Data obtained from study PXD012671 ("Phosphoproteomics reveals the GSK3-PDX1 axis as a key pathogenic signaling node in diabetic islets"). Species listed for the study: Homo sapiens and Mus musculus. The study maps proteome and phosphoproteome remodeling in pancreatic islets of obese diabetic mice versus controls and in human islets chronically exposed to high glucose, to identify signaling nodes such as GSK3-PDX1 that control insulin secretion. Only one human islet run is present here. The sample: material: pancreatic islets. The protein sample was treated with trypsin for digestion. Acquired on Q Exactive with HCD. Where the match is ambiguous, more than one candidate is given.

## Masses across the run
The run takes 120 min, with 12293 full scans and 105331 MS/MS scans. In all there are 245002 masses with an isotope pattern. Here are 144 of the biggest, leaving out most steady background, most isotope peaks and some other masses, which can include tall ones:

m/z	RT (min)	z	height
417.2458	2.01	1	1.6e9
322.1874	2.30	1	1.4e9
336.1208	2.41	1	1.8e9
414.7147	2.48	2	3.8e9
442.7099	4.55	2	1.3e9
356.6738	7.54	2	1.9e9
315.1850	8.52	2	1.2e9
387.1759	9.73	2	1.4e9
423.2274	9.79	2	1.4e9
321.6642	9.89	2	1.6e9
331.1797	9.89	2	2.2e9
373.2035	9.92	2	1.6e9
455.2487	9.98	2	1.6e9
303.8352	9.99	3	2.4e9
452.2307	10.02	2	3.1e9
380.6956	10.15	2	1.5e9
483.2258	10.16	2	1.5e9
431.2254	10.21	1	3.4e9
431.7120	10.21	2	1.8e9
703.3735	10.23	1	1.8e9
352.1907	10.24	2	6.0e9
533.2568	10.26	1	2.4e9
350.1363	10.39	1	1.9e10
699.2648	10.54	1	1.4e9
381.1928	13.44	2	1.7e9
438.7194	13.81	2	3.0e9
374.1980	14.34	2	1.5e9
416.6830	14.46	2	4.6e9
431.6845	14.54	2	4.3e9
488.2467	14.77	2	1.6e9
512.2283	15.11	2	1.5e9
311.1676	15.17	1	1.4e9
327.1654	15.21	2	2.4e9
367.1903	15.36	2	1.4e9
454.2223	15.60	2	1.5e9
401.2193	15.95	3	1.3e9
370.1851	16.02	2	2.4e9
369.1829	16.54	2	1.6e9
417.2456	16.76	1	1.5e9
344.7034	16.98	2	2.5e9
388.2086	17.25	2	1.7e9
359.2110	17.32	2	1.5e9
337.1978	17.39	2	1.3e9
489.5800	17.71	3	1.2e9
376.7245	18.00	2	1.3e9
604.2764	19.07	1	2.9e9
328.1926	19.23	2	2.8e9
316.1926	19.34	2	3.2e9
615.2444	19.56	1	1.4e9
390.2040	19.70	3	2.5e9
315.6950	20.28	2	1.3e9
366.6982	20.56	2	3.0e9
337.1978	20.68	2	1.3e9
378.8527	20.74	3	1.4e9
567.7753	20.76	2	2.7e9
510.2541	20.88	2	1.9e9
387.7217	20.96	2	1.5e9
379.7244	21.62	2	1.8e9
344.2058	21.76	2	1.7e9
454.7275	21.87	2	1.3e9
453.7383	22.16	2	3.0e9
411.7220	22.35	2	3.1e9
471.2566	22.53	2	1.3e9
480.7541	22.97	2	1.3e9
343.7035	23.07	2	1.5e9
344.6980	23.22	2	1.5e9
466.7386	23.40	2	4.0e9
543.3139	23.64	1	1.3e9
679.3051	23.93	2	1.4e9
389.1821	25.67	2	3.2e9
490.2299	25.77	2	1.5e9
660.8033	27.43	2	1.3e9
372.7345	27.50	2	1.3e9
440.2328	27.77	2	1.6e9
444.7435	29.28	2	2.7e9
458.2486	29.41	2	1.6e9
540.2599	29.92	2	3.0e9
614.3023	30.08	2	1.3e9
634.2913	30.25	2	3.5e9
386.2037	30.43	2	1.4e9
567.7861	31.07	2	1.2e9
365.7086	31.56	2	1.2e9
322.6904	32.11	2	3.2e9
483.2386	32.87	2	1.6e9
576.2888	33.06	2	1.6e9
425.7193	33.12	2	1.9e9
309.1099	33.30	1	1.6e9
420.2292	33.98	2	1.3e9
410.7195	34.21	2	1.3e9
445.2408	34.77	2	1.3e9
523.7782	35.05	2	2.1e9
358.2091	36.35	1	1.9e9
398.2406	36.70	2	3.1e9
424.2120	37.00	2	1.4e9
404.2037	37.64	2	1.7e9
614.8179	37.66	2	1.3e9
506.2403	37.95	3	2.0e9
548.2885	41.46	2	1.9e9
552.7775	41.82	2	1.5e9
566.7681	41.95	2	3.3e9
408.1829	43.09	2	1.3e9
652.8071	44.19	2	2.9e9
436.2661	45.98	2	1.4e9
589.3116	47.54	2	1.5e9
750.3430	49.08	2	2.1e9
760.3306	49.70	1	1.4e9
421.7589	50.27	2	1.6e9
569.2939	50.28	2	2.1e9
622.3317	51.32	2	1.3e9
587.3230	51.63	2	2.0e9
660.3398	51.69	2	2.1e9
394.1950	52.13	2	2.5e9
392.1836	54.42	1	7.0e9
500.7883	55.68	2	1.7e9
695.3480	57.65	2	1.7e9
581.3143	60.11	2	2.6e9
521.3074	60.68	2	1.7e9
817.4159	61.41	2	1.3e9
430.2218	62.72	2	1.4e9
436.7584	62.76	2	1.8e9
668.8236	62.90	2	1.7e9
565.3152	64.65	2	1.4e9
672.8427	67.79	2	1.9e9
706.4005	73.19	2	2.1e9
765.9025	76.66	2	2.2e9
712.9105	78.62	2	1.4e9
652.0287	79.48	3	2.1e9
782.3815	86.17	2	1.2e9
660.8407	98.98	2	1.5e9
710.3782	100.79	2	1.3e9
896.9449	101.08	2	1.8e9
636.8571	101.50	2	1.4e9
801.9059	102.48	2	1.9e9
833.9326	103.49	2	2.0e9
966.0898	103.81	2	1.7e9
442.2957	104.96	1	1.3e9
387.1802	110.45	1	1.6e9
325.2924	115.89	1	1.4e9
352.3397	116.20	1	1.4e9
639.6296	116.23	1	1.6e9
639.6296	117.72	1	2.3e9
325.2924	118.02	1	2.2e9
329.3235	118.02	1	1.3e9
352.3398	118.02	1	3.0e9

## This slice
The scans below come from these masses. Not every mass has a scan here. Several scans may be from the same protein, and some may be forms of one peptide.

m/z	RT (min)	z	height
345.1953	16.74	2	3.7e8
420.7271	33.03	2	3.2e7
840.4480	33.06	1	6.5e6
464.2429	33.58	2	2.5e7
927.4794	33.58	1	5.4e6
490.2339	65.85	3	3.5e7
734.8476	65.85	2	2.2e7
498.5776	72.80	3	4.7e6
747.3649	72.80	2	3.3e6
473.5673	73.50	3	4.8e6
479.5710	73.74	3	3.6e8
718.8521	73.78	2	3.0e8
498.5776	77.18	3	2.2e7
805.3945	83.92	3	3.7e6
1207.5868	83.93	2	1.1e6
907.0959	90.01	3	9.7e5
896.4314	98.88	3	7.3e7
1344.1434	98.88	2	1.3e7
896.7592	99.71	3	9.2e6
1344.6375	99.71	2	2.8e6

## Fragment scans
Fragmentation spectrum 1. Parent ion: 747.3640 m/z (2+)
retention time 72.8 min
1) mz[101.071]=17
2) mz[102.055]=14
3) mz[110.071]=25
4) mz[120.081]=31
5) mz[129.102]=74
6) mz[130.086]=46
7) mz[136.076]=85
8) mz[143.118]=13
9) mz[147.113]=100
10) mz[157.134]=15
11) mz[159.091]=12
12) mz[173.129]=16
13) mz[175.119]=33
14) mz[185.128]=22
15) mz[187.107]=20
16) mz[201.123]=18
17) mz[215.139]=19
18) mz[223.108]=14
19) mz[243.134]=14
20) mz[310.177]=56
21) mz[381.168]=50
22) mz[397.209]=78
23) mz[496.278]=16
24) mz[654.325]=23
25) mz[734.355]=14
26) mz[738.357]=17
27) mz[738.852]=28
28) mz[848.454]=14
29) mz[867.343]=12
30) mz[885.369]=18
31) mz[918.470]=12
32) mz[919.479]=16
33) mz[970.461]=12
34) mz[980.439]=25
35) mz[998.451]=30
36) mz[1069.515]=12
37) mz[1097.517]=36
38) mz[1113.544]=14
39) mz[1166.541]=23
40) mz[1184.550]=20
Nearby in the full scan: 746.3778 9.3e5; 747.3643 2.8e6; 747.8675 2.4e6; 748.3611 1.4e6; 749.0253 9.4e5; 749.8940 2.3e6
Match: WH(cam)WSSGSLVSYK - 45% or (cam)-WHWSSGSLVSYK - 25%
Protein: Lithostathine-1-alpha (REG1A, P05451) (or a close relative), if the peptide is right
Interpreted peaks, taking the likeliest candidate:
1) mz[101.071]=17 "?"
2) mz[102.055]=14 "?"
3) mz[110.071]=25 "Imm-H"
4) mz[120.081]=31 "?"
5) mz[129.102]=74 "y1-18"
6) mz[130.086]=46 "y1-17"
7) mz[136.076]=85 "Imm-Y"
8) mz[143.118]=13 "?"
9) mz[147.113]=100 "y1"
10) mz[157.134]=15 "?"
11) mz[159.091]=12 "Imm-W"
12) mz[173.129]=16 "internal SL-28"
13) mz[175.119]=33 "?"
14) mz[185.128]=22 "?"
15) mz[187.107]=20 "internal VS"
16) mz[201.123]=18 "internal SL"
17) mz[215.139]=19 "?"
18) mz[223.108]=14 "?"
19) mz[243.134]=14 "?"
20) mz[310.177]=56 "y2"
21) mz[381.168]=50 "b2"
22) mz[397.209]=78 "y3"
23) mz[496.278]=16 "y4"
24) mz[654.325]=23 "y11^2"
25) mz[734.355]=14 "?"
26) mz[738.357]=17 "precursor-18^2"
27) mz[738.852]=28 "precursor-17^2"
28) mz[848.454]=14 "?"
29) mz[867.343]=12 "?"
30) mz[885.369]=18 "b7"
31) mz[918.470]=12 "?"
32) mz[919.479]=16 "?"
33) mz[970.461]=12 "a8"
34) mz[980.439]=25 "b8-18"
35) mz[998.451]=30 "b8"
36) mz[1069.515]=12 "?"
37) mz[1097.517]=36 "b9"
38) mz[1113.544]=14 "?"
39) mz[1166.541]=23 "b10-18"
40) mz[1184.550]=20 "b10"

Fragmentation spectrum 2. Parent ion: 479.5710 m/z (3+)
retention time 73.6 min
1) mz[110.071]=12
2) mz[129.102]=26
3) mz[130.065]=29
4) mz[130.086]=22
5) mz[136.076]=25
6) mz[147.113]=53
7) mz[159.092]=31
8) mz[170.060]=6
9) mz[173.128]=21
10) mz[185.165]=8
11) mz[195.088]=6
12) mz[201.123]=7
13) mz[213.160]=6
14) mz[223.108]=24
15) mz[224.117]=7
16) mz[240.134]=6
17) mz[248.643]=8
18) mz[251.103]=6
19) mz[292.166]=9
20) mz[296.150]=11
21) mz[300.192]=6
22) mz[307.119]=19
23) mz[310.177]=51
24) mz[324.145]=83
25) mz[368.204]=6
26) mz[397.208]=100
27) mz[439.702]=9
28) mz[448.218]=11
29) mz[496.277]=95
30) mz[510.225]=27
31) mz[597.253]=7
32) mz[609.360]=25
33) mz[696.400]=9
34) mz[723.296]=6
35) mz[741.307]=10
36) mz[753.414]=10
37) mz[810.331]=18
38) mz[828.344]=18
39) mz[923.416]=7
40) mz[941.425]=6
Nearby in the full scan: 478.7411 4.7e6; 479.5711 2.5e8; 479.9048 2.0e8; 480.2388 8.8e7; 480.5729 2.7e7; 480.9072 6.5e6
Match: WHWSSGSLVSYK - 99%
Protein: Lithostathine-1-alpha (REG1A, P05451) (or a close relative)
Interpreted peaks:
1) mz[110.071]=12 "Imm-H"
2) mz[129.102]=26 "y1-18"
3) mz[130.065]=29 "?"
4) mz[130.086]=22 "y1-17"
5) mz[136.076]=25 "Imm-Y"
6) mz[147.113]=53 "y1"
7) mz[159.092]=31 "Imm-W"
8) mz[170.060]=6 "?"
9) mz[173.128]=21 "internal SL-28"
10) mz[185.165]=8 "internal LV-28"
11) mz[195.088]=6 "?"
12) mz[201.123]=7 "internal SL"
13) mz[213.160]=6 "internal LV"
14) mz[223.108]=24 "internal SY-28"
15) mz[224.117]=7 "?"
16) mz[240.134]=6 "?"
17) mz[248.643]=8 "y4^2"
18) mz[251.103]=6 "internal SY"
19) mz[292.166]=9 "y2-18"
20) mz[296.150]=11 "a2"
21) mz[300.192]=6 "internal SLV"
22) mz[307.119]=19 "?"
23) mz[310.177]=51 "y2"
24) mz[324.145]=83 "b2"
25) mz[368.204]=6 "y7-18^2"
26) mz[397.208]=100 "y3"
27) mz[439.702]=9 "?"
28) mz[448.218]=11 "?"
29) mz[496.277]=95 "y4"
30) mz[510.225]=27 "b3"
31) mz[597.253]=7 "b4"
32) mz[609.360]=25 "y5"
33) mz[696.400]=9 "?"
34) mz[723.296]=6 "b6-18"
35) mz[741.307]=10 "b6"
36) mz[753.414]=10 "y7"
37) mz[810.331]=18 "b7-18"
38) mz[828.344]=18 "b7"
39) mz[923.416]=7 "b8-18"
40) mz[941.425]=6 "b8"

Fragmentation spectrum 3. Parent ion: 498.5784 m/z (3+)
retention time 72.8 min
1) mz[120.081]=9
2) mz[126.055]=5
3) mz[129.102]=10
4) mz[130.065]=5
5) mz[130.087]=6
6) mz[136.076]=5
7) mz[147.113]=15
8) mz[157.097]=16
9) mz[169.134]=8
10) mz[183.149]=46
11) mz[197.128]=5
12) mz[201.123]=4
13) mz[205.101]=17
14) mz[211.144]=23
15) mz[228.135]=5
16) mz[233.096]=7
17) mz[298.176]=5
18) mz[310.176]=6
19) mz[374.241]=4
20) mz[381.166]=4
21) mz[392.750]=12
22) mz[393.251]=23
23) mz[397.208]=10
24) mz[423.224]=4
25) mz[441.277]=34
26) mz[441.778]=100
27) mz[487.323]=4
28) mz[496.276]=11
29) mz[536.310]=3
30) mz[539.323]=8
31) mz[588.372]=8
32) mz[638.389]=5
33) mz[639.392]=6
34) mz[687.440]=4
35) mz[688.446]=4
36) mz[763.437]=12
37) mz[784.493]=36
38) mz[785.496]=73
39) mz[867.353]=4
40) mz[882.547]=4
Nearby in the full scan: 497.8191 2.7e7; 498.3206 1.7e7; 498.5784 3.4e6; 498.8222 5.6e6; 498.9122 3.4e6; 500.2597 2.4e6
Match: (cam)-WHWSSGSLVSYK - 35%
Protein: Lithostathine-1-alpha (REG1A, P05451) (or a close relative), if the peptide is right
Interpreted peaks:
1) mz[120.081]=9 "?"
2) mz[126.055]=5 "?"
3) mz[129.102]=10 "y1-18"
4) mz[130.065]=5 "?"
5) mz[130.087]=6 "y1-17"
6) mz[136.076]=5 "Imm-Y"
7) mz[147.113]=15 "y1"
8) mz[157.097]=16 "?"
9) mz[169.134]=8 "?"
10) mz[183.149]=46 "?"
11) mz[197.128]=5 "?"
12) mz[201.123]=4 "?"
13) mz[205.101]=17 "?"
14) mz[211.144]=23 "?"
15) mz[228.135]=5 "?"
16) mz[233.096]=7 "?"
17) mz[298.176]=5 "?"
18) mz[310.176]=6 "y2"
19) mz[374.241]=4 "?"
20) mz[381.166]=4 "b2"
21) mz[392.750]=12 "?"
22) mz[393.251]=23 "?"
23) mz[397.208]=10 "y3"
24) mz[423.224]=4 "?"
25) mz[441.277]=34 "?"
26) mz[441.778]=100 "?"
27) mz[487.323]=4 "?"
28) mz[496.276]=11 "y4"
29) mz[536.310]=3 "?"
30) mz[539.323]=8 "?"
31) mz[588.372]=8 "?"
32) mz[638.389]=5 "?"
33) mz[639.392]=6 "?"
34) mz[687.440]=4 "?"
35) mz[688.446]=4 "?"
36) mz[763.437]=12 "?"
37) mz[784.493]=36 "?"
38) mz[785.496]=73 "?"
39) mz[867.353]=4 "b7-18"
40) mz[882.547]=4 "?"

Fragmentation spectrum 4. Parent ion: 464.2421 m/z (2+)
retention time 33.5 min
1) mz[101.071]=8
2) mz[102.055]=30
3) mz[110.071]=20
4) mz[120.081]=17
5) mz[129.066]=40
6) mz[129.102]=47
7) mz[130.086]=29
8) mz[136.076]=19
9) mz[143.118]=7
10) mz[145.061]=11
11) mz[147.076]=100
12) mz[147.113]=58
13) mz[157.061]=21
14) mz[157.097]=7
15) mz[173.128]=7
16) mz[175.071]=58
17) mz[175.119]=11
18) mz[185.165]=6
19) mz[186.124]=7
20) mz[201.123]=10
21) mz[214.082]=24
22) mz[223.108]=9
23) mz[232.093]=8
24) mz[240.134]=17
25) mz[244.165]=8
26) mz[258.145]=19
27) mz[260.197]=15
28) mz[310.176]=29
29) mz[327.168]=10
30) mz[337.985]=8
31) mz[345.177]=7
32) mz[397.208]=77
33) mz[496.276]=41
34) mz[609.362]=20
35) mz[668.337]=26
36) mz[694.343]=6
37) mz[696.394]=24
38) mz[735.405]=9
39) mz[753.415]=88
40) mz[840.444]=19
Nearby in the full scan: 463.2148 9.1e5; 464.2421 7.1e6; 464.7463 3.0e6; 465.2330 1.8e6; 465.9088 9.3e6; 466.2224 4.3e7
Compared with scan 2, the neutral mass is about 509.22 Da lighter. Shared peaks include scan 2's y1, y2, y3, y4, y5 and y7. Shifted by that mass: scan 2's b6 to 232.093 (b3 here).
Match: SSGSLVSYK - 99%
Protein: Lithostathine-1-alpha (REG1A, P05451) (or a close relative)
Interpreted peaks:
1) mz[101.071]=8 "?"
2) mz[102.055]=30 "?"
3) mz[110.071]=20 "?"
4) mz[120.081]=17 "?"
5) mz[129.066]=40 "?"
6) mz[129.102]=47 "y1-18"
7) mz[130.086]=29 "y1-17"
8) mz[136.076]=19 "Imm-Y"
9) mz[143.118]=7 "?"
10) mz[145.061]=11 "internal SG"
11) mz[147.076]=100 "a2"
12) mz[147.113]=58 "y1"
13) mz[157.061]=21 "b2-18"
14) mz[157.097]=7 "?"
15) mz[173.128]=7 "internal SL-28"
16) mz[175.071]=58 "b2"
17) mz[175.119]=11 "?"
18) mz[185.165]=6 "?"
19) mz[186.124]=7 "?"
20) mz[201.123]=10 "internal SL"
21) mz[214.082]=24 "b3-18"
22) mz[223.108]=9 "?"
23) mz[232.093]=8 "b3"
24) mz[240.134]=17 "internal GSL-18"
25) mz[244.165]=8 "?"
26) mz[258.145]=19 "internal GSL"
27) mz[260.197]=15 "?"
28) mz[310.176]=29 "y2"
29) mz[327.168]=10 "?"
30) mz[337.985]=8 "?"
31) mz[345.177]=7 "internal SGSL"
32) mz[397.208]=77 "y3"
33) mz[496.276]=41 "y4"
34) mz[609.362]=20 "y5"
35) mz[668.337]=26 "?"
36) mz[694.343]=6 "?"
37) mz[696.394]=24 "y6"
38) mz[735.405]=9 "y7-18"
39) mz[753.415]=88 "y7"
40) mz[840.444]=19 "y8"

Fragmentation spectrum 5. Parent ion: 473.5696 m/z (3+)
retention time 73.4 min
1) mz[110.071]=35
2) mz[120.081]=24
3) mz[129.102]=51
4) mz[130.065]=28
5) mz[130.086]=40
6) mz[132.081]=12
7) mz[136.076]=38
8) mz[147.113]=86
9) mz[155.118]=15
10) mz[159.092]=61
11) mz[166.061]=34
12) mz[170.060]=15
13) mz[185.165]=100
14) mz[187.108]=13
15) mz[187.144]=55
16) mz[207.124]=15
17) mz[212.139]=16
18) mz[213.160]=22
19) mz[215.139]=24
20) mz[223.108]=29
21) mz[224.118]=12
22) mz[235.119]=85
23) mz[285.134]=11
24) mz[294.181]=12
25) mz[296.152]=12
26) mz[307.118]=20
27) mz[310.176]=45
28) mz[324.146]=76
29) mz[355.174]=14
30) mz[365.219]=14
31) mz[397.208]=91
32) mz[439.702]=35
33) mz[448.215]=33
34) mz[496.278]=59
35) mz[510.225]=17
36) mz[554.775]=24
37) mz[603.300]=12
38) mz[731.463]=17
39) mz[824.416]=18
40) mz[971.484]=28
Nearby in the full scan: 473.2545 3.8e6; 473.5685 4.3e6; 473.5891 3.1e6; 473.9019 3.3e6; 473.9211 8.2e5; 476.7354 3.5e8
Match: WHWSSGS(-h2o)LVSYK - 30% or WHWS(-h2o)SGSLVSYK - 30% or WHWSS(-h2o)GSLVSYK - 30%
Protein: Lithostathine-1-alpha (REG1A, P05451) (or a close relative)
Interpreted peaks, taking the likeliest candidate:
1) mz[110.071]=35 "Imm-H"
2) mz[120.081]=24 "?"
3) mz[129.102]=51 "y1-18"
4) mz[130.065]=28 "?"
5) mz[130.086]=40 "y1-17"
6) mz[132.081]=12 "?"
7) mz[136.076]=38 "Imm-Y"
8) mz[147.113]=86 "y1"
9) mz[155.118]=15 "?"
10) mz[159.092]=61 "Imm-W"
11) mz[166.061]=34 "?"
12) mz[170.060]=15 "?"
13) mz[185.165]=100 "internal LV-28"
14) mz[187.108]=13 "internal VS"
15) mz[187.144]=55 "?"
16) mz[207.124]=15 "?"
17) mz[212.139]=16 "?"
18) mz[213.160]=22 "internal LV"
19) mz[215.139]=24 "?"
20) mz[223.108]=29 "?"
21) mz[224.118]=12 "?"
22) mz[235.119]=85 "?"
23) mz[285.134]=11 "?"
24) mz[294.181]=12 "?"
25) mz[296.152]=12 "a2"
26) mz[307.118]=20 "?"
27) mz[310.176]=45 "y2"
28) mz[324.146]=76 "b2"
29) mz[355.174]=14 "?"
30) mz[365.219]=14 "?"
31) mz[397.208]=91 "y3"
32) mz[439.702]=35 "?"
33) mz[448.215]=33 "?"
34) mz[496.278]=59 "y4"
35) mz[510.225]=17 "b3"
36) mz[554.775]=24 "?"
37) mz[603.300]=12 "?"
38) mz[731.463]=17 "?"
39) mz[824.416]=18 "?"
40) mz[971.484]=28 "?"

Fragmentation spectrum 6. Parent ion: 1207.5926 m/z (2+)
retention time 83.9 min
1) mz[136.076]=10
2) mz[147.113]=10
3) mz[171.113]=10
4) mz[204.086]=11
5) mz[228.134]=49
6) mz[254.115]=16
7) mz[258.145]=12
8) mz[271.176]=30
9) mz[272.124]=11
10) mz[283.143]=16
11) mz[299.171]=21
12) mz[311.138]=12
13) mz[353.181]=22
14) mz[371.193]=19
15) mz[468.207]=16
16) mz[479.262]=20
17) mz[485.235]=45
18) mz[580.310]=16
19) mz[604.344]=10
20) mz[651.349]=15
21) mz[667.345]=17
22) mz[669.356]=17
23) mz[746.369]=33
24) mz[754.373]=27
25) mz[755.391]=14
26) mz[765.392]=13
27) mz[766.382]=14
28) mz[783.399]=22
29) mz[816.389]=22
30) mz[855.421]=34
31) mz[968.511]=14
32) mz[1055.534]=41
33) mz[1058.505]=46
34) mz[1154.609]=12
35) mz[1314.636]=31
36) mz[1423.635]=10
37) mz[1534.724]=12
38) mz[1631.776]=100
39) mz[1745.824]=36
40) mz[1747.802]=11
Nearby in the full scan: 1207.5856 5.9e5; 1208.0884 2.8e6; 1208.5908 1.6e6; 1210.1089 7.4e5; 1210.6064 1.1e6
Match: GIGAPSSVNPGYC(cam)VSLTSSTGFQK - 99%
Protein: Lithostathine-1-alpha (REG1A, P05451)
Interpreted peaks:
1) mz[136.076]=10 "Imm-Y"
2) mz[147.113]=10 "y1"
3) mz[171.113]=10 "b2"
4) mz[204.086]=11 "?"
5) mz[228.134]=49 "b3"
6) mz[254.115]=16 "internal PSS-18"
7) mz[258.145]=12 "y2-17"
8) mz[271.176]=30 "a4"
9) mz[272.124]=11 "internal PSS"
10) mz[283.143]=16 "?"
11) mz[299.171]=21 "b4"
12) mz[311.138]=12 "?"
13) mz[353.181]=22 "?"
14) mz[371.193]=19 "internal PSSV"
15) mz[468.207]=16 "?"
16) mz[479.262]=20 "y4"
17) mz[485.235]=45 "internal PSSVN"
18) mz[580.310]=16 "y5"
19) mz[604.344]=10 "?"
20) mz[651.349]=15 "b8-18"
21) mz[667.345]=17 "y6"
22) mz[669.356]=17 "b8"
23) mz[746.369]=33 "?"
24) mz[754.373]=27 "y7"
25) mz[755.391]=14 "?"
26) mz[765.392]=13 "b9-18"
27) mz[766.382]=14 "?"
28) mz[783.399]=22 "b9"
29) mz[816.389]=22 "y15^2"
30) mz[855.421]=34 "y8"
31) mz[968.511]=14 "y9"
32) mz[1055.534]=41 "y10"
33) mz[1058.505]=46 "y20^2"
34) mz[1154.609]=12 "y11"
35) mz[1314.636]=31 "y12"
36) mz[1423.635]=10 "?"
37) mz[1534.724]=12 "y14"
38) mz[1631.776]=100 "y15"
39) mz[1745.824]=36 "y16"
40) mz[1747.802]=11 "?"

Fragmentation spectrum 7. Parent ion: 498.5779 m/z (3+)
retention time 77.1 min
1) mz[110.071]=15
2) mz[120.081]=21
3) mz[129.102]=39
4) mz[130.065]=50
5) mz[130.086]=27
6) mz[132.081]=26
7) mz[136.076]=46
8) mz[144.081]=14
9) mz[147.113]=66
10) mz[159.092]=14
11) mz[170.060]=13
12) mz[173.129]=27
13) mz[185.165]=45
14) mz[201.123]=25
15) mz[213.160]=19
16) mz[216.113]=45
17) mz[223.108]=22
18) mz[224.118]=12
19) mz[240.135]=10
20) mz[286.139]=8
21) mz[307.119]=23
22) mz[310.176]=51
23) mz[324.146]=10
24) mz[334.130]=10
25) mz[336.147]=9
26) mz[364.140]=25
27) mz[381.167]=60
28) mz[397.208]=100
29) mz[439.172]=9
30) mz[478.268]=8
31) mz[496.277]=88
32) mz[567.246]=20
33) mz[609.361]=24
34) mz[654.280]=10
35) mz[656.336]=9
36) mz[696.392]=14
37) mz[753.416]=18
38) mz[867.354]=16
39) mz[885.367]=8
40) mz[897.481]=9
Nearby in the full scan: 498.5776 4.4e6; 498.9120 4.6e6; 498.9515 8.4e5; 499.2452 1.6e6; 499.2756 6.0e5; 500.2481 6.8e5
Match: WH(cam)WSSGSLVSYK - 40% or (cam)-WHWSSGSLVSYK - 30%
Protein: Lithostathine-1-alpha (REG1A, P05451) (or a close relative), if the peptide is right
Interpreted peaks, taking the likeliest candidate:
1) mz[110.071]=15 "Imm-H"
2) mz[120.081]=21 "?"
3) mz[129.102]=39 "y1-18"
4) mz[130.065]=50 "?"
5) mz[130.086]=27 "y1-17"
6) mz[132.081]=26 "?"
7) mz[136.076]=46 "Imm-Y"
8) mz[144.081]=14 "?"
9) mz[147.113]=66 "y1"
10) mz[159.092]=14 "Imm-W"
11) mz[170.060]=13 "?"
12) mz[173.129]=27 "internal SL-28"
13) mz[185.165]=45 "internal LV-28"
14) mz[201.123]=25 "internal SL"
15) mz[213.160]=19 "internal LV"
16) mz[216.113]=45 "?"
17) mz[223.108]=22 "?"
18) mz[224.118]=12 "?"
19) mz[240.135]=10 "?"
20) mz[286.139]=8 "?"
21) mz[307.119]=23 "?"
22) mz[310.176]=51 "y2"
23) mz[324.146]=10 "?"
24) mz[334.130]=10 "?"
25) mz[336.147]=9 "?"
26) mz[364.140]=25 "?"
27) mz[381.167]=60 "b2"
28) mz[397.208]=100 "y3"
29) mz[439.172]=9 "?"
30) mz[478.268]=8 "y4-18"
31) mz[496.277]=88 "y4"
32) mz[567.246]=20 "b3"
33) mz[609.361]=24 "y5"
34) mz[654.280]=10 "b4"
35) mz[656.336]=9 "?"
36) mz[696.392]=14 "y6"
37) mz[753.416]=18 "y7"
38) mz[867.354]=16 "b7-18"
39) mz[885.367]=8 "b7"
40) mz[897.481]=9 "?"

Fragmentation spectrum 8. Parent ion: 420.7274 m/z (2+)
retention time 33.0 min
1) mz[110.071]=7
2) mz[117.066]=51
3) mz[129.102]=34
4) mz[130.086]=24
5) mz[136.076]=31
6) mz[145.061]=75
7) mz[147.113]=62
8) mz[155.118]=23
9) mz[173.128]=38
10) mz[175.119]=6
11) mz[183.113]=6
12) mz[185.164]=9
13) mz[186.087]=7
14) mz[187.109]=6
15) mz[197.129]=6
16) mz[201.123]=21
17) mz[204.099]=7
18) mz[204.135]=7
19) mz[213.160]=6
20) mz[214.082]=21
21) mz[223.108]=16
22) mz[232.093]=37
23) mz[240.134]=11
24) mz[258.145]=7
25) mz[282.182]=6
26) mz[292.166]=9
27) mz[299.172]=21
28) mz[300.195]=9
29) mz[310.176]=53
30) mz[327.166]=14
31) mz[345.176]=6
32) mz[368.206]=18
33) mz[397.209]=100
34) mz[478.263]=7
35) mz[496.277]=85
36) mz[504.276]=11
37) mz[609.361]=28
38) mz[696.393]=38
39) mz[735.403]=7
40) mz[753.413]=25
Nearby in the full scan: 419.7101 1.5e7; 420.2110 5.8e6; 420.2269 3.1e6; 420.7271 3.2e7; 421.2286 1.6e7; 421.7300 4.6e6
Compared with scan 4, this peptide measures about 87.03 Da lighter. Recurring here: scan 4's y1, y2, y3, y4, y5, y6 and y7. Moved by the same mass: scan 4's b3 to 145.061 (b2 here).
Match: SGSLVSYK - 99%
Protein: Lithostathine-1-alpha (REG1A, P05451) (or a close relative)
Interpreted peaks:
1) mz[110.071]=7 "?"
2) mz[117.066]=51 "a2"
3) mz[129.102]=34 "y1-18"
4) mz[130.086]=24 "y1-17"
5) mz[136.076]=31 "Imm-Y"
6) mz[145.061]=75 "b2"
7) mz[147.113]=62 "y1"
8) mz[155.118]=23 "?"
9) mz[173.128]=38 "internal SL-28"
10) mz[175.119]=6 "?"
11) mz[183.113]=6 "internal SL-18"
12) mz[185.164]=9 "internal LV-28"
13) mz[186.087]=7 "?"
14) mz[187.109]=6 "internal VS"
15) mz[197.129]=6 "?"
16) mz[201.123]=21 "internal SL"
17) mz[204.099]=7 "a3"
18) mz[204.135]=7 "?"
19) mz[213.160]=6 "internal LV"
20) mz[214.082]=21 "b3-18"
21) mz[223.108]=16 "?"
22) mz[232.093]=37 "b3"
23) mz[240.134]=11 "internal GSL-18"
24) mz[258.145]=7 "internal GSL"
25) mz[282.182]=6 "internal SLV-18"
26) mz[292.166]=9 "y2-18"
27) mz[299.172]=21 "?"
28) mz[300.195]=9 "internal SLV"
29) mz[310.176]=53 "y2"
30) mz[327.166]=14 "b4-18"
31) mz[345.176]=6 "b4"
32) mz[368.206]=18 "y7-18^2"
33) mz[397.209]=100 "y3"
34) mz[478.263]=7 "y4-18"
35) mz[496.277]=85 "y4"
36) mz[504.276]=11 "?"
37) mz[609.361]=28 "y5"
38) mz[696.393]=38 "y6"
39) mz[735.403]=7 "y7-18"
40) mz[753.413]=25 "y7"

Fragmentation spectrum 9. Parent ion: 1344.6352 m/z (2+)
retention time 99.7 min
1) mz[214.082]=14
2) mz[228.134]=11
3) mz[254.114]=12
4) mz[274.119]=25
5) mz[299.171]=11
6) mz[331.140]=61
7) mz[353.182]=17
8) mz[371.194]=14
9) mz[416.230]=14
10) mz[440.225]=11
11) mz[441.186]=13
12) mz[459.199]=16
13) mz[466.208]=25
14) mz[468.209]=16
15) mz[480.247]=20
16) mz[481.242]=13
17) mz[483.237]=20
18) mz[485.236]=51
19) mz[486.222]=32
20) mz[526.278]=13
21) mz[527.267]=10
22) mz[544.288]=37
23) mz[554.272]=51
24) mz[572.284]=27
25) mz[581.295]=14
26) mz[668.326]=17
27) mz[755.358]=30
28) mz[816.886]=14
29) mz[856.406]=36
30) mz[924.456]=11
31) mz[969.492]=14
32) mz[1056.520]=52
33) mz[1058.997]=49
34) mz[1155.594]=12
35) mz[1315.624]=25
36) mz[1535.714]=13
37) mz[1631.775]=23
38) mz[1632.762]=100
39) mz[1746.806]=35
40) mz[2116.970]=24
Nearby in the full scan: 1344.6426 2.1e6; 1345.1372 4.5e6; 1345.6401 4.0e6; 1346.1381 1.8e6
Match: SWGIGAPSSVNPGYC(cam)VSLTSSTGFQ(deam)K - 95%
Protein: Lithostathine-1-alpha (REG1A, P05451)
Interpreted peaks:
1) mz[214.082]=14 "?"
2) mz[228.134]=11 "internal GIG"
3) mz[254.114]=12 "?"
4) mz[274.119]=25 "b2"
5) mz[299.171]=11 "internal GIGA"
6) mz[331.140]=61 "b3"
7) mz[353.182]=17 "?"
8) mz[371.194]=14 "internal PSSV"
9) mz[416.230]=14 "?"
10) mz[440.225]=11 "?"
11) mz[441.186]=13 "?"
12) mz[459.199]=16 "?"
13) mz[466.208]=25 "?"
14) mz[468.209]=16 "?"
15) mz[480.247]=20 "y4"
16) mz[481.242]=13 "?"
17) mz[483.237]=20 "b5-18"
18) mz[485.236]=51 "internal PSSVN"
19) mz[486.222]=32 "?"
20) mz[526.278]=13 "?"
21) mz[527.267]=10 "?"
22) mz[544.288]=37 "a6"
23) mz[554.272]=51 "b6-18"
24) mz[572.284]=27 "b6"
25) mz[581.295]=14 "y5"
26) mz[668.326]=17 "y6"
27) mz[755.358]=30 "y7"
28) mz[816.886]=14 "y15^2"
29) mz[856.406]=36 "y8"
30) mz[924.456]=11 "b10-18"
31) mz[969.492]=14 "y9"
32) mz[1056.520]=52 "b11"
33) mz[1058.997]=49 "y20^2"
34) mz[1155.594]=12 "y11"
35) mz[1315.624]=25 "y12"
36) mz[1535.714]=13 "y14"
37) mz[1631.775]=23 "?"
38) mz[1632.762]=100 "b16"
39) mz[1746.806]=35 "y16"
40) mz[2116.970]=24 "?"

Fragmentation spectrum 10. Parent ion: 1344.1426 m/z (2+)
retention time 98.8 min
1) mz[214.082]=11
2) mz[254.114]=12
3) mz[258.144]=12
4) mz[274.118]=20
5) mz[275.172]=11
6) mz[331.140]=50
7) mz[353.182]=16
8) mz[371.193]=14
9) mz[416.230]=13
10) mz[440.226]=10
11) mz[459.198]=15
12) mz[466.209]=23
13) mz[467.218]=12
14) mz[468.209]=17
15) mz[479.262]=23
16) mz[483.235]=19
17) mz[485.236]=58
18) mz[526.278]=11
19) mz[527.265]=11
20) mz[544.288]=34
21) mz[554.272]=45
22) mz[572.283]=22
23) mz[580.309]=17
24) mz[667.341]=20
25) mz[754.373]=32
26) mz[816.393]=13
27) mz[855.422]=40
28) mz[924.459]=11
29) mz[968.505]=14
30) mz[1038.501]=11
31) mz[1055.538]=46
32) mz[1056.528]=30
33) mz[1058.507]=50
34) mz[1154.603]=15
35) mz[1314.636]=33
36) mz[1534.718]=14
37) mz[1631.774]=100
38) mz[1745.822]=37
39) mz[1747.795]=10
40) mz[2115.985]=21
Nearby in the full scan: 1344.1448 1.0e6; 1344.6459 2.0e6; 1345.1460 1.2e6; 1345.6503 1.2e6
Compared with scan 9, this peptide measures about 0.99 Da lighter. Recurring here: scan 9's b2, b3 and b6. Shifted by that mass: that scan's y4 to 479.262, y5 to 580.309, y6 to 667.341, y7 to 754.373, y8 to 855.422.
Match: SWGIGAPSSVNPGYC(cam)VSLTSSTGFQK - 99%
Protein: Lithostathine-1-alpha (REG1A, P05451)
Interpreted peaks:
1) mz[214.082]=11 "?"
2) mz[254.114]=12 "?"
3) mz[258.144]=12 "y2-17"
4) mz[274.118]=20 "b2"
5) mz[275.172]=11 "y2"
6) mz[331.140]=50 "b3"
7) mz[353.182]=16 "?"
8) mz[371.193]=14 "internal PSSV"
9) mz[416.230]=13 "?"
10) mz[440.226]=10 "?"
11) mz[459.198]=15 "?"
12) mz[466.209]=23 "?"
13) mz[467.218]=12 "?"
14) mz[468.209]=17 "?"
15) mz[479.262]=23 "y4"
16) mz[483.235]=19 "b5-18"
17) mz[485.236]=58 "internal PSSVN"
18) mz[526.278]=11 "?"
19) mz[527.265]=11 "?"
20) mz[544.288]=34 "a6"
21) mz[554.272]=45 "b6-18"
22) mz[572.283]=22 "b6"
23) mz[580.309]=17 "y5"
24) mz[667.341]=20 "y6"
25) mz[754.373]=32 "y7"
26) mz[816.393]=13 "y15^2"
27) mz[855.422]=40 "y8"
28) mz[924.459]=11 "b10-18"
29) mz[968.505]=14 "y9"
30) mz[1038.501]=11 "b11-18"
31) mz[1055.538]=46 "y10"
32) mz[1056.528]=30 "?"
33) mz[1058.507]=50 "y20^2"
34) mz[1154.603]=15 "y11"
35) mz[1314.636]=33 "y12"
36) mz[1534.718]=14 "y14"
37) mz[1631.774]=100 "y15"
38) mz[1745.822]=37 "y16"
39) mz[1747.795]=10 "?"
40) mz[2115.985]=21 "y20"

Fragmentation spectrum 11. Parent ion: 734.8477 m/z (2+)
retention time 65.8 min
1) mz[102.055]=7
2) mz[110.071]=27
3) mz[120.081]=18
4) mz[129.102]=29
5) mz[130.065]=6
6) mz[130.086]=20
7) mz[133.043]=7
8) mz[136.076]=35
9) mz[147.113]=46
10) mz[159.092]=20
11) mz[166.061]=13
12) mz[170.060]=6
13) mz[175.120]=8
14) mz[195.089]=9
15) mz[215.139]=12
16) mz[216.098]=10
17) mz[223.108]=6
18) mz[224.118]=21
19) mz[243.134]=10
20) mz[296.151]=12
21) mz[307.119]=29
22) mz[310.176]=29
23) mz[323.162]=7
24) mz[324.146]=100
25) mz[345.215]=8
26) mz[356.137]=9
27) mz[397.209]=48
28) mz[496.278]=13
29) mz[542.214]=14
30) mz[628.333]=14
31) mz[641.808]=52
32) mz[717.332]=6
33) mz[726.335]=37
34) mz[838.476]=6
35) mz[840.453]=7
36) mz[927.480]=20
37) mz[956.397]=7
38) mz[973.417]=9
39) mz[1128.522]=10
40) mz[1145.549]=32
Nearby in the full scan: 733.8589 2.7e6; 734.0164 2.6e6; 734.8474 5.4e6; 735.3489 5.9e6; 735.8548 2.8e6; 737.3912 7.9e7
Against scan 2, this peptide measures about 31.99 Da heavier. The peaks in common include scan 2's b2, y1, y2, y3 and y4. Moved by the same mass: that scan's b3 to 542.214, b8 to 973.417.
Match: WHW(diox)SSGSLVSYK - 90%
Protein: Lithostathine-1-alpha (REG1A, P05451) (or a close relative)
Interpreted peaks:
1) mz[102.055]=7 "?"
2) mz[110.071]=27 "Imm-H"
3) mz[120.081]=18 "?"
4) mz[129.102]=29 "y1-18"
5) mz[130.065]=6 "?"
6) mz[130.086]=20 "y1-17"
7) mz[133.043]=7 "?"
8) mz[136.076]=35 "Imm-Y"
9) mz[147.113]=46 "y1"
10) mz[159.092]=20 "Imm-W"
11) mz[166.061]=13 "?"
12) mz[170.060]=6 "?"
13) mz[175.120]=8 "?"
14) mz[195.089]=9 "?"
15) mz[215.139]=12 "?"
16) mz[216.098]=10 "?"
17) mz[223.108]=6 "?"
18) mz[224.118]=21 "?"
19) mz[243.134]=10 "?"
20) mz[296.151]=12 "a2"
21) mz[307.119]=29 "?"
22) mz[310.176]=29 "y2"
23) mz[323.162]=7 "?"
24) mz[324.146]=100 "b2"
25) mz[345.215]=8 "?"
26) mz[356.137]=9 "internal HW(diox)"
27) mz[397.209]=48 "y3"
28) mz[496.278]=13 "y4"
29) mz[542.214]=14 "b3"
30) mz[628.333]=14 "?"
31) mz[641.808]=52 "y11^2"
32) mz[717.332]=6 "?"
33) mz[726.335]=37 "precursor-17^2"
34) mz[838.476]=6 "?"
35) mz[840.453]=7 "y8"
36) mz[927.480]=20 "y9"
37) mz[956.397]=7 "?"
38) mz[973.417]=9 "b8"
39) mz[1128.522]=10 "y10-17"
40) mz[1145.549]=32 "y10"

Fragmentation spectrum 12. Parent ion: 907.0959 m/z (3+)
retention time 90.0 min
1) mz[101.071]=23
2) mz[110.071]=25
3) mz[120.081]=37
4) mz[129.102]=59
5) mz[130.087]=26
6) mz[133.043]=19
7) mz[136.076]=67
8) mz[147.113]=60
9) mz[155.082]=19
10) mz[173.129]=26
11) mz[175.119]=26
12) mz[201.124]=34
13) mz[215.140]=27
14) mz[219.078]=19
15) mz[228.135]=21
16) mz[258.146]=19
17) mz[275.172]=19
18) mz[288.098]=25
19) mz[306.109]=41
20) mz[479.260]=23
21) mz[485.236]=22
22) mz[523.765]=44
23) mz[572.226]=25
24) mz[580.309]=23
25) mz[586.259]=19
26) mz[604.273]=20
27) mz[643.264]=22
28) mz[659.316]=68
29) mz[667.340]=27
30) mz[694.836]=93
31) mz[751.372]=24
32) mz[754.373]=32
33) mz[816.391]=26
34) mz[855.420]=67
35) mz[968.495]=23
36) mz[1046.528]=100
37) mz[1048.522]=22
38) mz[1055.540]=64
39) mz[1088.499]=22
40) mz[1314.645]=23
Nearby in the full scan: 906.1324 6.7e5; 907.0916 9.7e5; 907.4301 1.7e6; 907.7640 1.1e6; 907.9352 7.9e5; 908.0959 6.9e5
Compared with scan 10, the neutral mass is about 32.00 Da heavier. Recurring here: scan 10's y4, y5, y6, y7, y8, y10, y12 and y15^2. Moved by the same mass: scan 10's b2 to 306.109, b6 to 604.273.
Match: SW(diox)GIGAPSSVNPGYC(cam)VSLTSSTGFQK - 85%
Protein: Lithostathine-1-alpha (REG1A, P05451)
Interpreted peaks:
1) mz[101.071]=23 "Imm-Q"
2) mz[110.071]=25 "?"
3) mz[120.081]=37 "Imm-F"
4) mz[129.102]=59 "y1-18"
5) mz[130.087]=26 "y1-17"
6) mz[133.043]=19 "Imm-C(cam)"
7) mz[136.076]=67 "Imm-Y"
8) mz[147.113]=60 "y1"
9) mz[155.082]=19 "internal PG"
10) mz[173.129]=26 "internal SL-28"
11) mz[175.119]=26 "?"
12) mz[201.124]=34 "internal SL"
13) mz[215.140]=27 "internal LT"
14) mz[219.078]=19 "?"
15) mz[228.135]=21 "internal GIG"
16) mz[258.146]=19 "y2-17"
17) mz[275.172]=19 "y2"
18) mz[288.098]=25 "b2-18"
19) mz[306.109]=41 "b2"
20) mz[479.260]=23 "y4"
21) mz[485.236]=22 "internal PSSVN"
22) mz[523.765]=44 "?"
23) mz[572.226]=25 "?"
24) mz[580.309]=23 "y5"
25) mz[586.259]=19 "b6-18"
26) mz[604.273]=20 "b6"
27) mz[643.264]=22 "?"
28) mz[659.316]=68 "?"
29) mz[667.340]=27 "y6"
30) mz[694.836]=93 "?"
31) mz[751.372]=24 "?"
32) mz[754.373]=32 "y7"
33) mz[816.391]=26 "y15^2"
34) mz[855.420]=67 "y8"
35) mz[968.495]=23 "?"
36) mz[1046.528]=100 "?"
37) mz[1048.522]=22 "?"
38) mz[1055.540]=64 "y10"
39) mz[1088.499]=22 "b11"
40) mz[1314.645]=23 "y12"

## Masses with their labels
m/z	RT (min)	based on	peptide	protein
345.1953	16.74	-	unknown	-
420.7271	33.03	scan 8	SGSLVSYK	REG1A (or a close relative)
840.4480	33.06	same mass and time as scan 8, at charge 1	SGSLVSYK	REG1A (or a close relative)
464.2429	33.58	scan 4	SSGSLVSYK	REG1A (or a close relative)
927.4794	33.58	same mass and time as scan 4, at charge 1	SSGSLVSYK	REG1A (or a close relative)
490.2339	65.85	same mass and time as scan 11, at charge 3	WHW(diox)SSGSLVSYK	REG1A (or a close relative)
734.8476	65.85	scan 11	WHW(diox)SSGSLVSYK	REG1A (or a close relative)
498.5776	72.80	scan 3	(cam)-WHWSSGSLVSYK (only a guess)	REG1A (or a close relative), if the peptide is right
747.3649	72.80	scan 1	WH(cam)WSSGSLVSYK (only a guess)	REG1A (or a close relative), if the peptide is right
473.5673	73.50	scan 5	WHWSSGS(-h2o)LVSYK (site uncertain)	REG1A (or a close relative)
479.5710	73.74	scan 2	WHWSSGSLVSYK	REG1A (or a close relative)
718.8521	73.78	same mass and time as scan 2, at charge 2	WHWSSGSLVSYK	REG1A (or a close relative)
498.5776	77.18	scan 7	WH(cam)WSSGSLVSYK (only a guess)	REG1A (or a close relative), if the peptide is right
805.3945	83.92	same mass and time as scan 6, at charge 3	GIGAPSSVNPGYC(cam)VSLTSSTGFQK	REG1A
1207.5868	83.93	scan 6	GIGAPSSVNPGYC(cam)VSLTSSTGFQK	REG1A
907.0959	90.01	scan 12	SW(diox)GIGAPSSVNPGYC(cam)VSLTSSTGFQK	REG1A
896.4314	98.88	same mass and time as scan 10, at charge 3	SWGIGAPSSVNPGYC(cam)VSLTSSTGFQK	REG1A
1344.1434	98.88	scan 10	SWGIGAPSSVNPGYC(cam)VSLTSSTGFQK	REG1A
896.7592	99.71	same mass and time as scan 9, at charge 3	SWGIGAPSSVNPGYC(cam)VSLTSSTGFQ(deam)K	REG1A
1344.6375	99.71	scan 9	SWGIGAPSSVNPGYC(cam)VSLTSSTGFQ(deam)K	REG1A

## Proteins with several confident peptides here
- Scans 2, 4, 5, 6, 8, 9, 10, 11 and 12: 5 peptides of Lithostathine-1-alpha (REG1A, P05451). These scans cover residues 111-148 of its 166 residues. 3 of the peptides could also come from a close relative. Scans 1, 3 and 7 may belong here too.